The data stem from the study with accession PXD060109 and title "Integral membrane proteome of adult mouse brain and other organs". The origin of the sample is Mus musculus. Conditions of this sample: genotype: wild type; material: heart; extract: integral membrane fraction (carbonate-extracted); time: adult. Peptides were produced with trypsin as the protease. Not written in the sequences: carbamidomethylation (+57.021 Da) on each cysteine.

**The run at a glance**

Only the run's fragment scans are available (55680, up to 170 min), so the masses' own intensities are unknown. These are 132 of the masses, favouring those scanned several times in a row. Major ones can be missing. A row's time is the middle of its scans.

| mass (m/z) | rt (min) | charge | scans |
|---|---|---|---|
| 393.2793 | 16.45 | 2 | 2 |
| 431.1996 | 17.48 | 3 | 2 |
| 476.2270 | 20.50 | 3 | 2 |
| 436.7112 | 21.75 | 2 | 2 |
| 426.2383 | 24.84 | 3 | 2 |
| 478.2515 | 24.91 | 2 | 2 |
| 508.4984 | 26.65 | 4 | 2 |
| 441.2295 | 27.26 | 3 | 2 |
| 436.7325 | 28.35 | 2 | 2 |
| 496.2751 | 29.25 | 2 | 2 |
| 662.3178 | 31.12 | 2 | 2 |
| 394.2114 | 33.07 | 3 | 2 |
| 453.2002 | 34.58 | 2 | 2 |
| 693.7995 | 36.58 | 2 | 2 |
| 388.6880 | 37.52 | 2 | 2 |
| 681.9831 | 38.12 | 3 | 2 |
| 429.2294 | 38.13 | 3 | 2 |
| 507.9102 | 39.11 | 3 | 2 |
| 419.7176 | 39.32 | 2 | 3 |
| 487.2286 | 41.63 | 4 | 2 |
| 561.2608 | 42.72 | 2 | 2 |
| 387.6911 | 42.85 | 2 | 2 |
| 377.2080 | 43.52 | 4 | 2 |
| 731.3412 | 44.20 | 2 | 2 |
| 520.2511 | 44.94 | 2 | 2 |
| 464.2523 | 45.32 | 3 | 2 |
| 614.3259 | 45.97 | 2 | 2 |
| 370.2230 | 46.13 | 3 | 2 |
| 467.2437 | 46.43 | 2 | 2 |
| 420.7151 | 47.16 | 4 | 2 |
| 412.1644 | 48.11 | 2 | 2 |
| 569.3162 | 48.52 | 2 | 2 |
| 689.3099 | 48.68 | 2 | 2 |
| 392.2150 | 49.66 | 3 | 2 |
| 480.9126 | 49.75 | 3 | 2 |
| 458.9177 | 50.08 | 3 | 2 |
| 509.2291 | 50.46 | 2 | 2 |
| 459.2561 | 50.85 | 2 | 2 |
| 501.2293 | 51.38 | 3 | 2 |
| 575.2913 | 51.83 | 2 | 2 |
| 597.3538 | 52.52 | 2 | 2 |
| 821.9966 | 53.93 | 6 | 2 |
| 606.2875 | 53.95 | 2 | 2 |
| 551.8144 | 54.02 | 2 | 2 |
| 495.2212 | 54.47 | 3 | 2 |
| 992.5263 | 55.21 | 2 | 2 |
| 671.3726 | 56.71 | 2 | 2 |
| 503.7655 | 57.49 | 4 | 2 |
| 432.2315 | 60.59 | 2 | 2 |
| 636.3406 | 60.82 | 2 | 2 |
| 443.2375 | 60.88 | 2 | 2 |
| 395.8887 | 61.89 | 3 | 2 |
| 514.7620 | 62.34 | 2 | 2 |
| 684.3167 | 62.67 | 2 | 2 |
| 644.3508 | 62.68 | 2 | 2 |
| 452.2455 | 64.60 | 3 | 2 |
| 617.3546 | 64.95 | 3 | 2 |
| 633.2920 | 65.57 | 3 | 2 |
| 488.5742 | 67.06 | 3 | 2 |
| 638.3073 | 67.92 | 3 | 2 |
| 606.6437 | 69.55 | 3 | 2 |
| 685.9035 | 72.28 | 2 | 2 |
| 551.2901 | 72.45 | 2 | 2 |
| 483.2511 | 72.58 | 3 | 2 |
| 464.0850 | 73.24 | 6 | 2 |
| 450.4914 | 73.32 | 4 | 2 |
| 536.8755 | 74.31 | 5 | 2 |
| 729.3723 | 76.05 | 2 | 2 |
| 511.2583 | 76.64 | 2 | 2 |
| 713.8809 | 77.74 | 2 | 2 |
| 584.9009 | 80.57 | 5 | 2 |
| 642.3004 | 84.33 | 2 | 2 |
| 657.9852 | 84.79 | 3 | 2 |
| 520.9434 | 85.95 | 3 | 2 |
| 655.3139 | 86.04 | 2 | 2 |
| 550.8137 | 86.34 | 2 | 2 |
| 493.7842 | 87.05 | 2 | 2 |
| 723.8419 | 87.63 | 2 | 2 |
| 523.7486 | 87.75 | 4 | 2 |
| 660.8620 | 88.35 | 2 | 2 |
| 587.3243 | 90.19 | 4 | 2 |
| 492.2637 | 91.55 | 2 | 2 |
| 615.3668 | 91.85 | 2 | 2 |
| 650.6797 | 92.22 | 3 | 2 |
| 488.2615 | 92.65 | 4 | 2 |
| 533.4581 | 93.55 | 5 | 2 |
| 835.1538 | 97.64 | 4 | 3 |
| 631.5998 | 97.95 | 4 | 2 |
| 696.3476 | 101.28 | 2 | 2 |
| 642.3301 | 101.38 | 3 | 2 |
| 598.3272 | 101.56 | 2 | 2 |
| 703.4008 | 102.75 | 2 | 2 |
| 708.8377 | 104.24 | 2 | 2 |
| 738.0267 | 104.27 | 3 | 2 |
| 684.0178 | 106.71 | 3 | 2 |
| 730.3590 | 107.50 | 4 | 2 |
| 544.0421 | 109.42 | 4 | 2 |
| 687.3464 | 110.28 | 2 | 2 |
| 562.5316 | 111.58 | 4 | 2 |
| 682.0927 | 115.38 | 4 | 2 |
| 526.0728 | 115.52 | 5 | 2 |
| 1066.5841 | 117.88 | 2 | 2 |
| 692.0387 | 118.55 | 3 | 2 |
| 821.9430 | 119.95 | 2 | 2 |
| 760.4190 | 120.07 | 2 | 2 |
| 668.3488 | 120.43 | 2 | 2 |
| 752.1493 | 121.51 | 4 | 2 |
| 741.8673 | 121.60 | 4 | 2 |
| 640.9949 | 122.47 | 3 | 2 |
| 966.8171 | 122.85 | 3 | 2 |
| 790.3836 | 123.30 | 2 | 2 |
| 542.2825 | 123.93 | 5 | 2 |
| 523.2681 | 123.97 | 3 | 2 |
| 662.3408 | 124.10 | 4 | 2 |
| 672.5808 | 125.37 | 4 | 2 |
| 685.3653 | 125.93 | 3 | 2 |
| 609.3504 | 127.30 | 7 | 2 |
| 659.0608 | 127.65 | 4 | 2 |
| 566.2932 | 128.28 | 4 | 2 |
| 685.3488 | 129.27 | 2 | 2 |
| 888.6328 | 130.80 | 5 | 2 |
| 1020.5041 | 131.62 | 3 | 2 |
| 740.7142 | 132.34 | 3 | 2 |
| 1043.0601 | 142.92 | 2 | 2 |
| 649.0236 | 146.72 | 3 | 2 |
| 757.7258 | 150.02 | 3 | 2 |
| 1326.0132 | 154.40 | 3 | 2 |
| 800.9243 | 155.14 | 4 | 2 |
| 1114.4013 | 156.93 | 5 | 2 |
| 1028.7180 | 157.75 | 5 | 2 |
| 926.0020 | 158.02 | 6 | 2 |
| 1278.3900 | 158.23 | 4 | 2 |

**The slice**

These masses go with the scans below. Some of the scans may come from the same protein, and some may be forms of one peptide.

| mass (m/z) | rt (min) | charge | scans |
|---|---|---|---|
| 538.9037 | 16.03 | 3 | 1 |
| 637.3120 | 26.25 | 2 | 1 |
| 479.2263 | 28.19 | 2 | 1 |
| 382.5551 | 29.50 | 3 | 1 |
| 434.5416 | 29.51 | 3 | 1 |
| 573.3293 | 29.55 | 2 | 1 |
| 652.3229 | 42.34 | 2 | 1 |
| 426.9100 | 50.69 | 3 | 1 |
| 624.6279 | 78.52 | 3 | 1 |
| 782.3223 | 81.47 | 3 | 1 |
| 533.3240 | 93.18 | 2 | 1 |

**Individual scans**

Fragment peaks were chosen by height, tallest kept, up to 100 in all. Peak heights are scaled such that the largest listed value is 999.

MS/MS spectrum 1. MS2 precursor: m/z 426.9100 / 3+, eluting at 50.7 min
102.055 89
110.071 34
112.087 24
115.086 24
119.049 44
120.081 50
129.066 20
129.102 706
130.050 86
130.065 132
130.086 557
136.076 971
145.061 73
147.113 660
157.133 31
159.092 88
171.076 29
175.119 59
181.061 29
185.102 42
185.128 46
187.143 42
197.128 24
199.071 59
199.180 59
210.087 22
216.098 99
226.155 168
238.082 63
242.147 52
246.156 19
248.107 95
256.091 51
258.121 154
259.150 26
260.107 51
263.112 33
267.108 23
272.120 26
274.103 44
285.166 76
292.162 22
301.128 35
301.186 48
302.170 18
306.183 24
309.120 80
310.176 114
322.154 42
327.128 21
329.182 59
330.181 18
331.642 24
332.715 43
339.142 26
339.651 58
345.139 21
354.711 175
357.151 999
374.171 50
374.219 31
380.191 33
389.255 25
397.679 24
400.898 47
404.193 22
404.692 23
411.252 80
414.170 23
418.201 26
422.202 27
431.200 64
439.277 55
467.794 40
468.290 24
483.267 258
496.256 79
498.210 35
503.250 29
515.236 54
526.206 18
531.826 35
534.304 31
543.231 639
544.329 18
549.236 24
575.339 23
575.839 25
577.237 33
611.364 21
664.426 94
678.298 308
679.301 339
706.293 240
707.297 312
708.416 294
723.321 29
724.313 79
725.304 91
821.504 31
Sequence: no peptide assigned

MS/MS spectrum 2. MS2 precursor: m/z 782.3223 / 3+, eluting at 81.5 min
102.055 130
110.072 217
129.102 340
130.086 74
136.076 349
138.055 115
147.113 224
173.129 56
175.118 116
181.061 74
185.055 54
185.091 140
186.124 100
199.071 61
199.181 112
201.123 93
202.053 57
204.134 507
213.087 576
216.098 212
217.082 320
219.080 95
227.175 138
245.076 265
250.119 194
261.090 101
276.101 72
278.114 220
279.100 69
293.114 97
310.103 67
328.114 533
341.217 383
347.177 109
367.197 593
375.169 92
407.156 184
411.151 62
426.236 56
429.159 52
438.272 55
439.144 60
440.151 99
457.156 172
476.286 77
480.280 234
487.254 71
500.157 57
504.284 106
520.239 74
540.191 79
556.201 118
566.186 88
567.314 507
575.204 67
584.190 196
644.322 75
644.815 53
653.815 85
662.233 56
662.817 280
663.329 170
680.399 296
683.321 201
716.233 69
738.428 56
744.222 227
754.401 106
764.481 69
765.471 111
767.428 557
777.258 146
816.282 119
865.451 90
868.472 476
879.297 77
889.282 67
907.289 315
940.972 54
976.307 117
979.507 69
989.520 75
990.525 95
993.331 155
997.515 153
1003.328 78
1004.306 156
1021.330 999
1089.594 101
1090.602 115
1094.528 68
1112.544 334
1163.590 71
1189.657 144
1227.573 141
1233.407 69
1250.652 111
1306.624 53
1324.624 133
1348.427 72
Sequence: no confident match

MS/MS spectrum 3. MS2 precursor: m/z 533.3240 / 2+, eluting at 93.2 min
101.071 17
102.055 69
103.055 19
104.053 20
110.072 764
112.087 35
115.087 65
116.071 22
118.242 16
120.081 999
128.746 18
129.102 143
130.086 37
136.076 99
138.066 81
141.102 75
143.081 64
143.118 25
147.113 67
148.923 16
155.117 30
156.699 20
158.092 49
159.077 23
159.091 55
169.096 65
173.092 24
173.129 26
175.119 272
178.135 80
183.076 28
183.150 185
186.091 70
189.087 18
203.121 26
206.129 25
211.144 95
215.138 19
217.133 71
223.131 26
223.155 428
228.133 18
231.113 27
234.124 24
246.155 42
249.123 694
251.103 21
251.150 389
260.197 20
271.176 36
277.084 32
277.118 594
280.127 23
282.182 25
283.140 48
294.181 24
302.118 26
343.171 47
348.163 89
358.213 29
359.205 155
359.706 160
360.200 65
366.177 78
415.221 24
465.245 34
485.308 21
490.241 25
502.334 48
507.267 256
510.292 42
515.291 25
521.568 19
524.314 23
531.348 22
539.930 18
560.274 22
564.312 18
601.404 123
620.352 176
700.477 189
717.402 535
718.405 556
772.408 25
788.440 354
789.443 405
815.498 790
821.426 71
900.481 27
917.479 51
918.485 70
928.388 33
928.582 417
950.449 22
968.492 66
Sequence: HLDVVTLLR
ID confidence: 0.99
From: Voltage-dependent L-type calcium channel subunit alpha-1C (Cacna1c, Q01815) (or a close relative)
Assigned peaks:
| m/z | ion |
|---|---|
| 110.072 | imm H |
| 112.087 | imm R-NH3 |
| 158.092 | y1-NH3 |
| 175.119 | y1 |
| 223.155 | a2 |
| 251.150 | b2 |
| 271.176 | y2-NH3 |
| 348.163 | b3-H2O |
| 366.177 | b3 |
| 415.221 | internal DVVT |
| 465.245 | b4 |
| 485.308 | y4-NH3 |
| 502.334 | y4 |
| 524.314 | parent-H2O(2+) |
| 564.312 | b5 |
| 601.404 | y5 |
| 700.477 | y6 |
| 815.498 | y7 |
| 928.582 | y8 |
Probable second peptide in the scan: FEAPLFNAR [z=2] - y2 246.155, b2 277.118, y3 360.200, y4 507.267, y5 620.352, y6 717.402, y7 788.440, y8 917.479

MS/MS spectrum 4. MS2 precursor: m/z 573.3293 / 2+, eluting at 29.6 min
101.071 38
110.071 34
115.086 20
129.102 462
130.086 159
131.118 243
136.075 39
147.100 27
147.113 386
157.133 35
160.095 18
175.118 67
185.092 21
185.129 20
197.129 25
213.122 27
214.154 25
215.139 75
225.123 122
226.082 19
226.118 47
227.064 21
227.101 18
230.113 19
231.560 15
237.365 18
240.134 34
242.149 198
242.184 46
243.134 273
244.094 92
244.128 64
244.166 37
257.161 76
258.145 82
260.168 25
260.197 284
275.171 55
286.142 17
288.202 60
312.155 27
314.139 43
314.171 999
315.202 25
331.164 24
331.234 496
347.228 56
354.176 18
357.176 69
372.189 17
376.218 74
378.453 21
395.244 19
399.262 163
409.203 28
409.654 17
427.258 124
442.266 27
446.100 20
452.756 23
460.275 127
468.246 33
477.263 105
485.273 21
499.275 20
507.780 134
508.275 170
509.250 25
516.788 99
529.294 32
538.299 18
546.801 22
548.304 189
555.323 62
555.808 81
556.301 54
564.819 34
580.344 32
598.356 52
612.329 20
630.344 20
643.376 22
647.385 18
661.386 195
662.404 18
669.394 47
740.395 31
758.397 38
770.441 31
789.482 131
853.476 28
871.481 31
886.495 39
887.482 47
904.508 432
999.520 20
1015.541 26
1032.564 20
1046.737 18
Sequence: LQDKLATTQK
ID confidence: 0.99
From: Mitoregulin (Mtln, Q8BT35)
Assigned peaks:
| m/z | ion |
|---|---|
| 101.071 | imm Q |
| 129.102 | y1-H2O |
| 130.086 | y1-NH3 |
| 147.113 | y1 |
| 214.154 | a2 |
| 225.123 | b2-NH3 |
| 242.149 | b2 |
| 257.161 | y2-H2O |
| 258.145 | y2-NH3 |
| 275.171 | y2 |
| 357.176 | b3 |
| 372.189 | internal QDK |
| 376.218 | y3 |
| 395.244 | y7(2+) |
| 452.756 | y8(2+) |
| 468.246 | b4-NH3 |
| 477.263 | y4 |
| 485.273 | b4 |
| 507.780 | y9-H2O(2+) |
| 508.275 | y9-NH3(2+) |
| 516.788 | y9(2+) |
| 548.304 | y5 |
| 564.819 | parent-NH3(2+) |
| 580.344 | b5-H2O |
| 598.356 | b5 |
| 643.376 | y6-H2O |
| 661.386 | y6 |
| 669.394 | b6 |
| 770.441 | b7 |
| 789.482 | y7 |
| 853.476 | b8-H2O |
| 871.481 | b8 |
| 886.495 | y8-H2O |
| 887.482 | y8-NH3 |
| 904.508 | y8 |
| 1015.541 | y9-NH3 |
| 1032.564 | y9 |

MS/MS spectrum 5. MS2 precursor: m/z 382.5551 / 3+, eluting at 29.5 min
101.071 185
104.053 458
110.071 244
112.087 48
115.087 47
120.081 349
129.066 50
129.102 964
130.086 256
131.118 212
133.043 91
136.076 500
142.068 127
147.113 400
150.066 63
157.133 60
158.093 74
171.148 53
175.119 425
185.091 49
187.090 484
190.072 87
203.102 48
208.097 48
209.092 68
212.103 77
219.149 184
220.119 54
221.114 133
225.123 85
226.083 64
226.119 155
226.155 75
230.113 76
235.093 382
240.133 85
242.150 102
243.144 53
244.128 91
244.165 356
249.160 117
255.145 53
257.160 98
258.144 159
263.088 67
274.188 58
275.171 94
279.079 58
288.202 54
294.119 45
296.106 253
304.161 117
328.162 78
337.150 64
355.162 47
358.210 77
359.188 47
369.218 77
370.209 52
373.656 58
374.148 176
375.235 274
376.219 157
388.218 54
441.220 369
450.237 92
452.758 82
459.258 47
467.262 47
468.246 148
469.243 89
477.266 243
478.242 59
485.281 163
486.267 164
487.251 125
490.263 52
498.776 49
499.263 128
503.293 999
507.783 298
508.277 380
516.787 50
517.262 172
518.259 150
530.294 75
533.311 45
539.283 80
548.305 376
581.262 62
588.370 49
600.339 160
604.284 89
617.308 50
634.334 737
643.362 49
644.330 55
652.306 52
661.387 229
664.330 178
Same neutral mass as scan 4, at another charge and at about the same time. The peaks in common include scan 4's y1, y2, y3, y4, y5, y6, y8(2+) and y9(2+).
Sequence: LQDKLATTQK
ID confidence: 0.99
From: Mitoregulin (Mtln, Q8BT35)
Assigned peaks:
| m/z | ion |
|---|---|
| 101.071 | imm Q |
| 129.102 | y1-H2O |
| 130.086 | y1-NH3 |
| 147.113 | y1 |
| 225.123 | b2-NH3 |
| 242.150 | b2 |
| 257.160 | y2-H2O |
| 258.144 | y2-NH3 |
| 275.171 | y2 |
| 358.210 | y3-H2O |
| 359.188 | y3-NH3 |
| 376.219 | y3 |
| 452.758 | y8(2+) |
| 459.258 | y4-H2O |
| 467.262 | b4-H2O |
| 468.246 | b4-NH3 |
| 477.266 | y4 |
| 507.783 | y9-H2O(2+) |
| 508.277 | y9-NH3(2+) |
| 516.787 | y9(2+) |
| 530.294 | y5-H2O |
| 548.305 | y5 |
| 661.387 | y6 |

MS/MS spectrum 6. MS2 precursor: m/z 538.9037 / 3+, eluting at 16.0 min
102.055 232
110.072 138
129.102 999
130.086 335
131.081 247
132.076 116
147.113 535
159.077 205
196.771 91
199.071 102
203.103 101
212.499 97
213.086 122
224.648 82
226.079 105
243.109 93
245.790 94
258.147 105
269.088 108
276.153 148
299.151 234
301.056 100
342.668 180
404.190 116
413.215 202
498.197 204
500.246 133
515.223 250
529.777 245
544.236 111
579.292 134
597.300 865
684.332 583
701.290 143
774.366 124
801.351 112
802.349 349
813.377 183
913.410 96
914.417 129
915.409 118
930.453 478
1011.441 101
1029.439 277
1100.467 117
Sequence: TGNNQADTESPSHEK
ID confidence: 0.99
From: Voltage-dependent L-type calcium channel subunit alpha-1C (Cacna1c, Q01815)
Assigned peaks:
| m/z | ion |
|---|---|
| 102.055 | imm E |
| 110.072 | imm H |
| 129.102 | y1-H2O |
| 130.086 | y1-NH3 |
| 131.081 | a2 |
| 147.113 | y1 |
| 159.077 | b2 |
| 243.109 | internal NQ |
| 258.147 | y2-H2O |
| 276.153 | y2 |
| 299.151 | y5(2+) |
| 342.668 | y6(2+) |
| 413.215 | y3 |
| 498.197 | b5-NH3 |
| 500.246 | y4 |
| 515.223 | b5 |
| 579.292 | y5-H2O |
| 597.300 | y5 |
| 684.332 | y6 |
| 701.290 | b7 |
| 813.377 | y7 |
| 914.417 | y8 |
| 1011.441 | y9-H2O |
| 1029.439 | y9 |
| 1100.467 | y10 |

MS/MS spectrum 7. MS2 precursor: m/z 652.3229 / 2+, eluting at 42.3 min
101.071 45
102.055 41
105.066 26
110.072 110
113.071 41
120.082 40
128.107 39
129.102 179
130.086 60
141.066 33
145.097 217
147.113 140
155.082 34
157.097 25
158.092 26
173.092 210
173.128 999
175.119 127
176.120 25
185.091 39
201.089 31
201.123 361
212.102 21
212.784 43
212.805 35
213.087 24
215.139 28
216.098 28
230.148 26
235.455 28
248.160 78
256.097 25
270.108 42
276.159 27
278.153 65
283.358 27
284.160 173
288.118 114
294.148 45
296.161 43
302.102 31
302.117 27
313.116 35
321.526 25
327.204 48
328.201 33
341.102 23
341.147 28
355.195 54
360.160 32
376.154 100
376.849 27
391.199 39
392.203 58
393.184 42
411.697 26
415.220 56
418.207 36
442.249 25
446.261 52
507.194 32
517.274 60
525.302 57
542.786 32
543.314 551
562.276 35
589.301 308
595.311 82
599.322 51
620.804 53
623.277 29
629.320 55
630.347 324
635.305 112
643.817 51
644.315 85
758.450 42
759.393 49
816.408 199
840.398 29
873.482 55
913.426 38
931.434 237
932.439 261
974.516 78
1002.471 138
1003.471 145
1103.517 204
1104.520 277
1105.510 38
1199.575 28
Sequence: SITADGESPPTTK
ID confidence: 0.99
From: Voltage-dependent L-type calcium channel subunit alpha-1C (Cacna1c, Q01815)
Assigned peaks:
| m/z | ion |
|---|---|
| 102.055 | imm E |
| 129.102 | y1-H2O |
| 130.086 | y1-NH3 |
| 145.097 | internal TA-CO |
| 147.113 | y1 |
| 155.082 | internal TA-H2O |
| 157.097 | internal SP-CO |
| 173.092 | internal TA |
| 173.128 | a2 |
| 185.091 | internal SP |
| 201.123 | b2 |
| 215.139 | internal IT |
| 230.148 | y2-H2O |
| 248.160 | y2 |
| 270.108 | internal TAD-H2O |
| 284.160 | b3-H2O |
| 288.118 | internal TAD |
| 296.161 | internal PPT |
| 355.195 | b4-H2O |
| 446.261 | y4 |
| 525.302 | y5-H2O |
| 543.314 | y5 |
| 630.347 | y6 |
| 759.393 | y7 |
| 816.408 | y8 |
| 913.426 | y9-H2O |
| 931.434 | y9 |
| 932.439 | y9 isotope |
| 1002.471 | y10 |
| 1003.471 | y10 isotope |
| 1103.517 | y11 |
| 1104.520 | y11 isotope |
| 1199.575 | y12-NH3 |

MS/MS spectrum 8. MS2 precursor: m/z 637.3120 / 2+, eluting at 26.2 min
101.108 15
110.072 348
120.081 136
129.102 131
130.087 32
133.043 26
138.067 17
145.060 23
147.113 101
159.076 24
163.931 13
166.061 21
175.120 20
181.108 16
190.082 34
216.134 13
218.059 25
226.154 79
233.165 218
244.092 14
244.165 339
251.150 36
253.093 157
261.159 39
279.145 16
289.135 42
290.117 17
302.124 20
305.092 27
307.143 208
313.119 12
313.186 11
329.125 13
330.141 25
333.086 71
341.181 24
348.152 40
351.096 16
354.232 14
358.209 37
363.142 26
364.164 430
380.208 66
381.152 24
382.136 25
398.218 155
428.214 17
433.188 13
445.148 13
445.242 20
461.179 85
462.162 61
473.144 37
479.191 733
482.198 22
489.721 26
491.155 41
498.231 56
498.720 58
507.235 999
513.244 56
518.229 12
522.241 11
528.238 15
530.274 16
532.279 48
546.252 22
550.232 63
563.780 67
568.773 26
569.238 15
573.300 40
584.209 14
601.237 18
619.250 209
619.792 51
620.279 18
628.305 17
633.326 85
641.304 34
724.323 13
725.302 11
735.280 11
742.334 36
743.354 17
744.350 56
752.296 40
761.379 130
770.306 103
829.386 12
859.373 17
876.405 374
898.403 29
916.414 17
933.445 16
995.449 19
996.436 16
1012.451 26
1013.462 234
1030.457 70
Sequence: FIHDQTSSNPK
ID confidence: 0.99
From: Tricarboxylate transport protein, mitochondrial (Slc25a1, Q8JZU2)
Assigned peaks:
| m/z | ion |
|---|---|
| 101.108 | imm K |
| 110.072 | imm H |
| 120.081 | imm F |
| 129.102 | y1-H2O |
| 130.087 | y1-NH3 |
| 147.113 | y1 |
| 226.154 | y2-H2O |
| 233.165 | a2 |
| 244.092 | internal DQ |
| 244.165 | y2 |
| 251.150 | internal IH |
| 253.093 | internal HD |
| 261.159 | b2 |
| 341.181 | y3-NH3 |
| 358.209 | y3 |
| 380.208 | b3-H2O |
| 381.152 | internal HDQ |
| 398.218 | b3 |
| 428.214 | y4-NH3 |
| 445.242 | y4 |
| 482.198 | internal HDQT |
| 498.231 | y9-H2O(2+) |
| 498.720 | y9-NH3(2+) |
| 507.235 | y9(2+) |
| 513.244 | b4 |
| 532.279 | y5 |
| 563.780 | y10(2+) |
| 628.305 | parent-H2O(2+) |
| 633.326 | y6 |
| 641.304 | b5 |
| 744.350 | y7-NH3 |
| 761.379 | y7 |
| 829.386 | b7 |
| 859.373 | y8-NH3 |
| 876.405 | y8 |
| 898.403 | b8-H2O |
| 916.414 | b8 |
| 995.449 | y9-H2O |
| 996.436 | y9-NH3 |
| 1012.451 | b9-H2O |
| 1013.462 | y9 |
| 1030.457 | b9 |

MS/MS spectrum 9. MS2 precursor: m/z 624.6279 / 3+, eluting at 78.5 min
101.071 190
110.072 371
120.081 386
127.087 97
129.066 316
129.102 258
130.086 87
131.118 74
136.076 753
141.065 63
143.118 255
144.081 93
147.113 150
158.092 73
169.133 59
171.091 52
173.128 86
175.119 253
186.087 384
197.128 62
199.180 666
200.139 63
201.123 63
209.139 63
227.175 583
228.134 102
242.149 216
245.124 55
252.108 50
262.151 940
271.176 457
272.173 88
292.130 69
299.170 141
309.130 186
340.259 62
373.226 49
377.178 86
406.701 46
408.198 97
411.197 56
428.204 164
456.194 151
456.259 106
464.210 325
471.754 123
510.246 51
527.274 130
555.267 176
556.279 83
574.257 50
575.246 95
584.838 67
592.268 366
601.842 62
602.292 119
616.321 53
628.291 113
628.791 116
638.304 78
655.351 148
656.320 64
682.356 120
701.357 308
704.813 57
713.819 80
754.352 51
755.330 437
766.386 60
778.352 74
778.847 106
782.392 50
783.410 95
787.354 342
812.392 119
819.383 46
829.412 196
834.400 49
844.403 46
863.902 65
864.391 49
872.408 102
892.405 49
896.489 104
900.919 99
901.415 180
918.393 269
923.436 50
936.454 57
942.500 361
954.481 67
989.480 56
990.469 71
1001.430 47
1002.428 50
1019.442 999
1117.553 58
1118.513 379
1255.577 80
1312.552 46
Sequence: AGGLFGNHVTYYQSDSR
ID confidence: 0.99
From: Voltage-dependent L-type calcium channel subunit alpha-1C (Cacna1c, Q01815)
Assigned peaks:
| m/z | ion |
|---|---|
| 101.071 | a2 |
| 110.072 | imm H |
| 120.081 | imm F |
| 129.066 | b2 |
| 136.076 | imm Y |
| 158.092 | a3 |
| 173.128 | internal VT-CO |
| 175.119 | y1 |
| 186.087 | b3 |
| 201.123 | internal VT |
| 228.134 | internal GGL |
| 245.124 | y2-NH3 |
| 252.108 | internal NH |
| 262.151 | y2 |
| 271.176 | a4 |
| 292.130 | internal YQ |
| 299.170 | b4 |
| 309.130 | internal GNH |
| 377.178 | y3 |
| 408.198 | internal GNHV |
| 464.210 | y4 |
| 574.257 | y5-H2O |
| 575.246 | y5-NH3 |
| 592.268 | y5 |
| 628.291 | y10(2+) |
| 628.791 | y10(2+) isotope |
| 704.813 | y12-H2O(2+) |
| 713.819 | y12(2+) |
| 755.330 | y6 |
| 778.352 | y13-H2O(2+) |
| 778.847 | y13-NH3(2+) |
| 787.354 | y13(2+) |
| 863.902 | y15-NH3(2+) |
| 872.408 | y15(2+) |
| 892.405 | y16-NH3(2+) |
| 900.919 | y16(2+) |
| 901.415 | y16(2+) isotope |
| 918.393 | y7 |
| 954.481 | b10 |
| 1001.430 | y8-H2O |
| 1002.428 | y8-H2O isotope |
| 1019.442 | y8 |
| 1117.553 | b11 |
| 1118.513 | y9 |
| 1255.577 | y10 |

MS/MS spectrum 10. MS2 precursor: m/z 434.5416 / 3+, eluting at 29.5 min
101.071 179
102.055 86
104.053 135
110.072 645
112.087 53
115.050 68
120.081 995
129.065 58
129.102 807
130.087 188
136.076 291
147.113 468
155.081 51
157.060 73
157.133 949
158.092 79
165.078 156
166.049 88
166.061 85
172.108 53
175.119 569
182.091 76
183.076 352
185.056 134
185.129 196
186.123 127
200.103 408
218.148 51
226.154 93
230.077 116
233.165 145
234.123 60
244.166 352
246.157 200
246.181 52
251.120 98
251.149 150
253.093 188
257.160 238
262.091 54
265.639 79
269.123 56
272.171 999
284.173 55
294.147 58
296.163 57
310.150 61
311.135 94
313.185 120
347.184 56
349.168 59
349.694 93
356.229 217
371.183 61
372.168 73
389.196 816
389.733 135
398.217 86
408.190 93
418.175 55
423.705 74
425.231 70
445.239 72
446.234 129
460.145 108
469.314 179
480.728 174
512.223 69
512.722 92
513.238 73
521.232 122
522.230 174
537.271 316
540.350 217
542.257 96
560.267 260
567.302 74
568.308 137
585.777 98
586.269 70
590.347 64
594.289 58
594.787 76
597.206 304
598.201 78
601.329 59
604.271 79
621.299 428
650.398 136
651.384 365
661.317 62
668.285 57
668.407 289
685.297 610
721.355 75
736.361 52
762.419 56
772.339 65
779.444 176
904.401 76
Compared with scan 8, this peptide measures about 27.99 Da heavier. The peaks in common include scan 8's b3, b4, y1, y2 and y4. Shifted by that mass, divided by the ion's charge: that scan's y5 to 560.267, y6 to 661.317, y8 to 904.401, y9(2+) to 521.232.
Sequence: FIHDQTS[+27.9949]SNPK
ID confidence: 0.70
Also possible: FIHDQTSS[+27.9949]NPK, 0.05; other, 0.25
From: Tricarboxylate transport protein, mitochondrial (Slc25a1, Q8JZU2), if the peptide is right
Assigned peaks (best match):
| m/z | ion |
|---|---|
| 101.071 | imm Q |
| 110.072 | imm H |
| 120.081 | imm F |
| 129.102 | y1-H2O |
| 130.087 | y1-NH3 |
| 147.113 | y1 |
| 226.154 | y2-H2O |
| 233.165 | a2 |
| 244.166 | y2 |
| 398.217 | b3 |
| 445.239 | y4 |
| 512.223 | y9-H2O(2+) |
| 512.722 | y9-NH3(2+) |
| 513.238 | b4 |
| 521.232 | y9(2+) |
| 542.257 | y5-H2O |
| 560.267 | y5 |
| 661.317 | y6 |
| 772.339 | y7-NH3 |
| 904.401 | y8 |

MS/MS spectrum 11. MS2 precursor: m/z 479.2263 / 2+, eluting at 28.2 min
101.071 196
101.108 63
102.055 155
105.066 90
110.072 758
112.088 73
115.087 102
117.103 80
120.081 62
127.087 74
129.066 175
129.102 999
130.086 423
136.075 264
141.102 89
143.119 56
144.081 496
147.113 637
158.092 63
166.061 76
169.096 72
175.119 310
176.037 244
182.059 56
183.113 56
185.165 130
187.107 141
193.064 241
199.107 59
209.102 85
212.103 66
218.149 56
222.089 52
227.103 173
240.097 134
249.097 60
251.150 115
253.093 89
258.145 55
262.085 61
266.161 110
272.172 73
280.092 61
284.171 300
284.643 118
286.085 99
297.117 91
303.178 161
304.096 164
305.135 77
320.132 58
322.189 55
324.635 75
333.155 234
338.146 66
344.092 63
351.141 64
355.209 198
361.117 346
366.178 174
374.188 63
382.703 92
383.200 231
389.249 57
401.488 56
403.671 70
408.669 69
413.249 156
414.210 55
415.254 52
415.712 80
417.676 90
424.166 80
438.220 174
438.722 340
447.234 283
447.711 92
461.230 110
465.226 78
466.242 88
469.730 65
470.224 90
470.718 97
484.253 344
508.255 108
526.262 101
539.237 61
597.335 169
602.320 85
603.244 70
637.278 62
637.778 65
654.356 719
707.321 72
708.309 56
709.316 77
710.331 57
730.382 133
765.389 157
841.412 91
Sequence: [+27.9949]-M[+15.9949]QGLEAHK
ID confidence: 0.90
From: Tricarboxylate transport protein, mitochondrial (Slc25a1, Q8JZU2)
Assigned peaks:
| m/z | ion |
|---|---|
| 101.071 | imm Q |
| 101.108 | imm K |
| 102.055 | imm E |
| 110.072 | imm H |
| 129.102 | y1-H2O |
| 130.086 | y1-NH3 |
| 147.113 | y1 |
| 176.037 | b1 |
| 240.097 | b2-CH4SO |
| 266.161 | y2-H2O |
| 284.171 | y2 |
| 286.085 | b2-H2O |
| 297.117 | b3-CH4SO |
| 304.096 | b2 |
| 320.132 | internal EAH-H2O |
| 338.146 | internal EAH |
| 344.092 | b3-NH3 |
| 355.209 | y3 |
| 361.117 | b3 |
| 382.703 | y7-H2O(2+) |
| 383.200 | y7-NH3(2+) |
| 466.242 | y4-H2O |
| 470.224 | parent-H2O(2+) |
| 470.718 | parent-NH3(2+) |
| 484.253 | y4 |
| 597.335 | y5 |
| 603.244 | b5 |
| 654.356 | y6 |
| 765.389 | y7-NH3 |

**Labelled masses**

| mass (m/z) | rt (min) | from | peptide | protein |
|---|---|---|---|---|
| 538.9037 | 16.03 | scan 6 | TGNNQADTESPSHEK | Cacna1c |
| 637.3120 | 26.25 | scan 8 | FIHDQTSSNPK | Slc25a1 |
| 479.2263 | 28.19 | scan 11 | [+27.9949]-M[+15.9949]QGLEAHK | Slc25a1 |
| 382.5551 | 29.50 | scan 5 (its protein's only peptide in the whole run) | LQDKLATTQK | Mtln (rests on one peptide) |
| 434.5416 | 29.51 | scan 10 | FIHDQTS[+27.9949]SNPK (uncertain) | Slc25a1, if the peptide is right |
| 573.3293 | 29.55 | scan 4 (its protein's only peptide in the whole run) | LQDKLATTQK | Mtln (rests on one peptide) |
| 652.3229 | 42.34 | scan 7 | SITADGESPPTTK | Cacna1c |
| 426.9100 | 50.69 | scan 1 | unknown | - |
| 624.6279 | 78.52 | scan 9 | AGGLFGNHVTYYQSDSR | Cacna1c |
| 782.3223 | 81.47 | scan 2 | unknown | - |
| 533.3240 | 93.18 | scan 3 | HLDVVTLLR | Cacna1c (or a close relative) |

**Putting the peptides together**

- Scans 3, 6, 7 and 9: 4 peptides of Voltage-dependent L-type calcium channel subunit alpha-1C (Cacna1c, Q01815). These scans cover residues 808-820, 1514-1522, 1699-1715 and 1733-1747 of its 2139 residues. 1 of the peptides could also come from a close relative.
- Scans 8 and 11: 2 peptides of Tricarboxylate transport protein, mitochondrial (Slc25a1, Q8JZU2). These scans cover residues 150-160 and 248-255 of its 311 residues. Scan 10 may belong here too.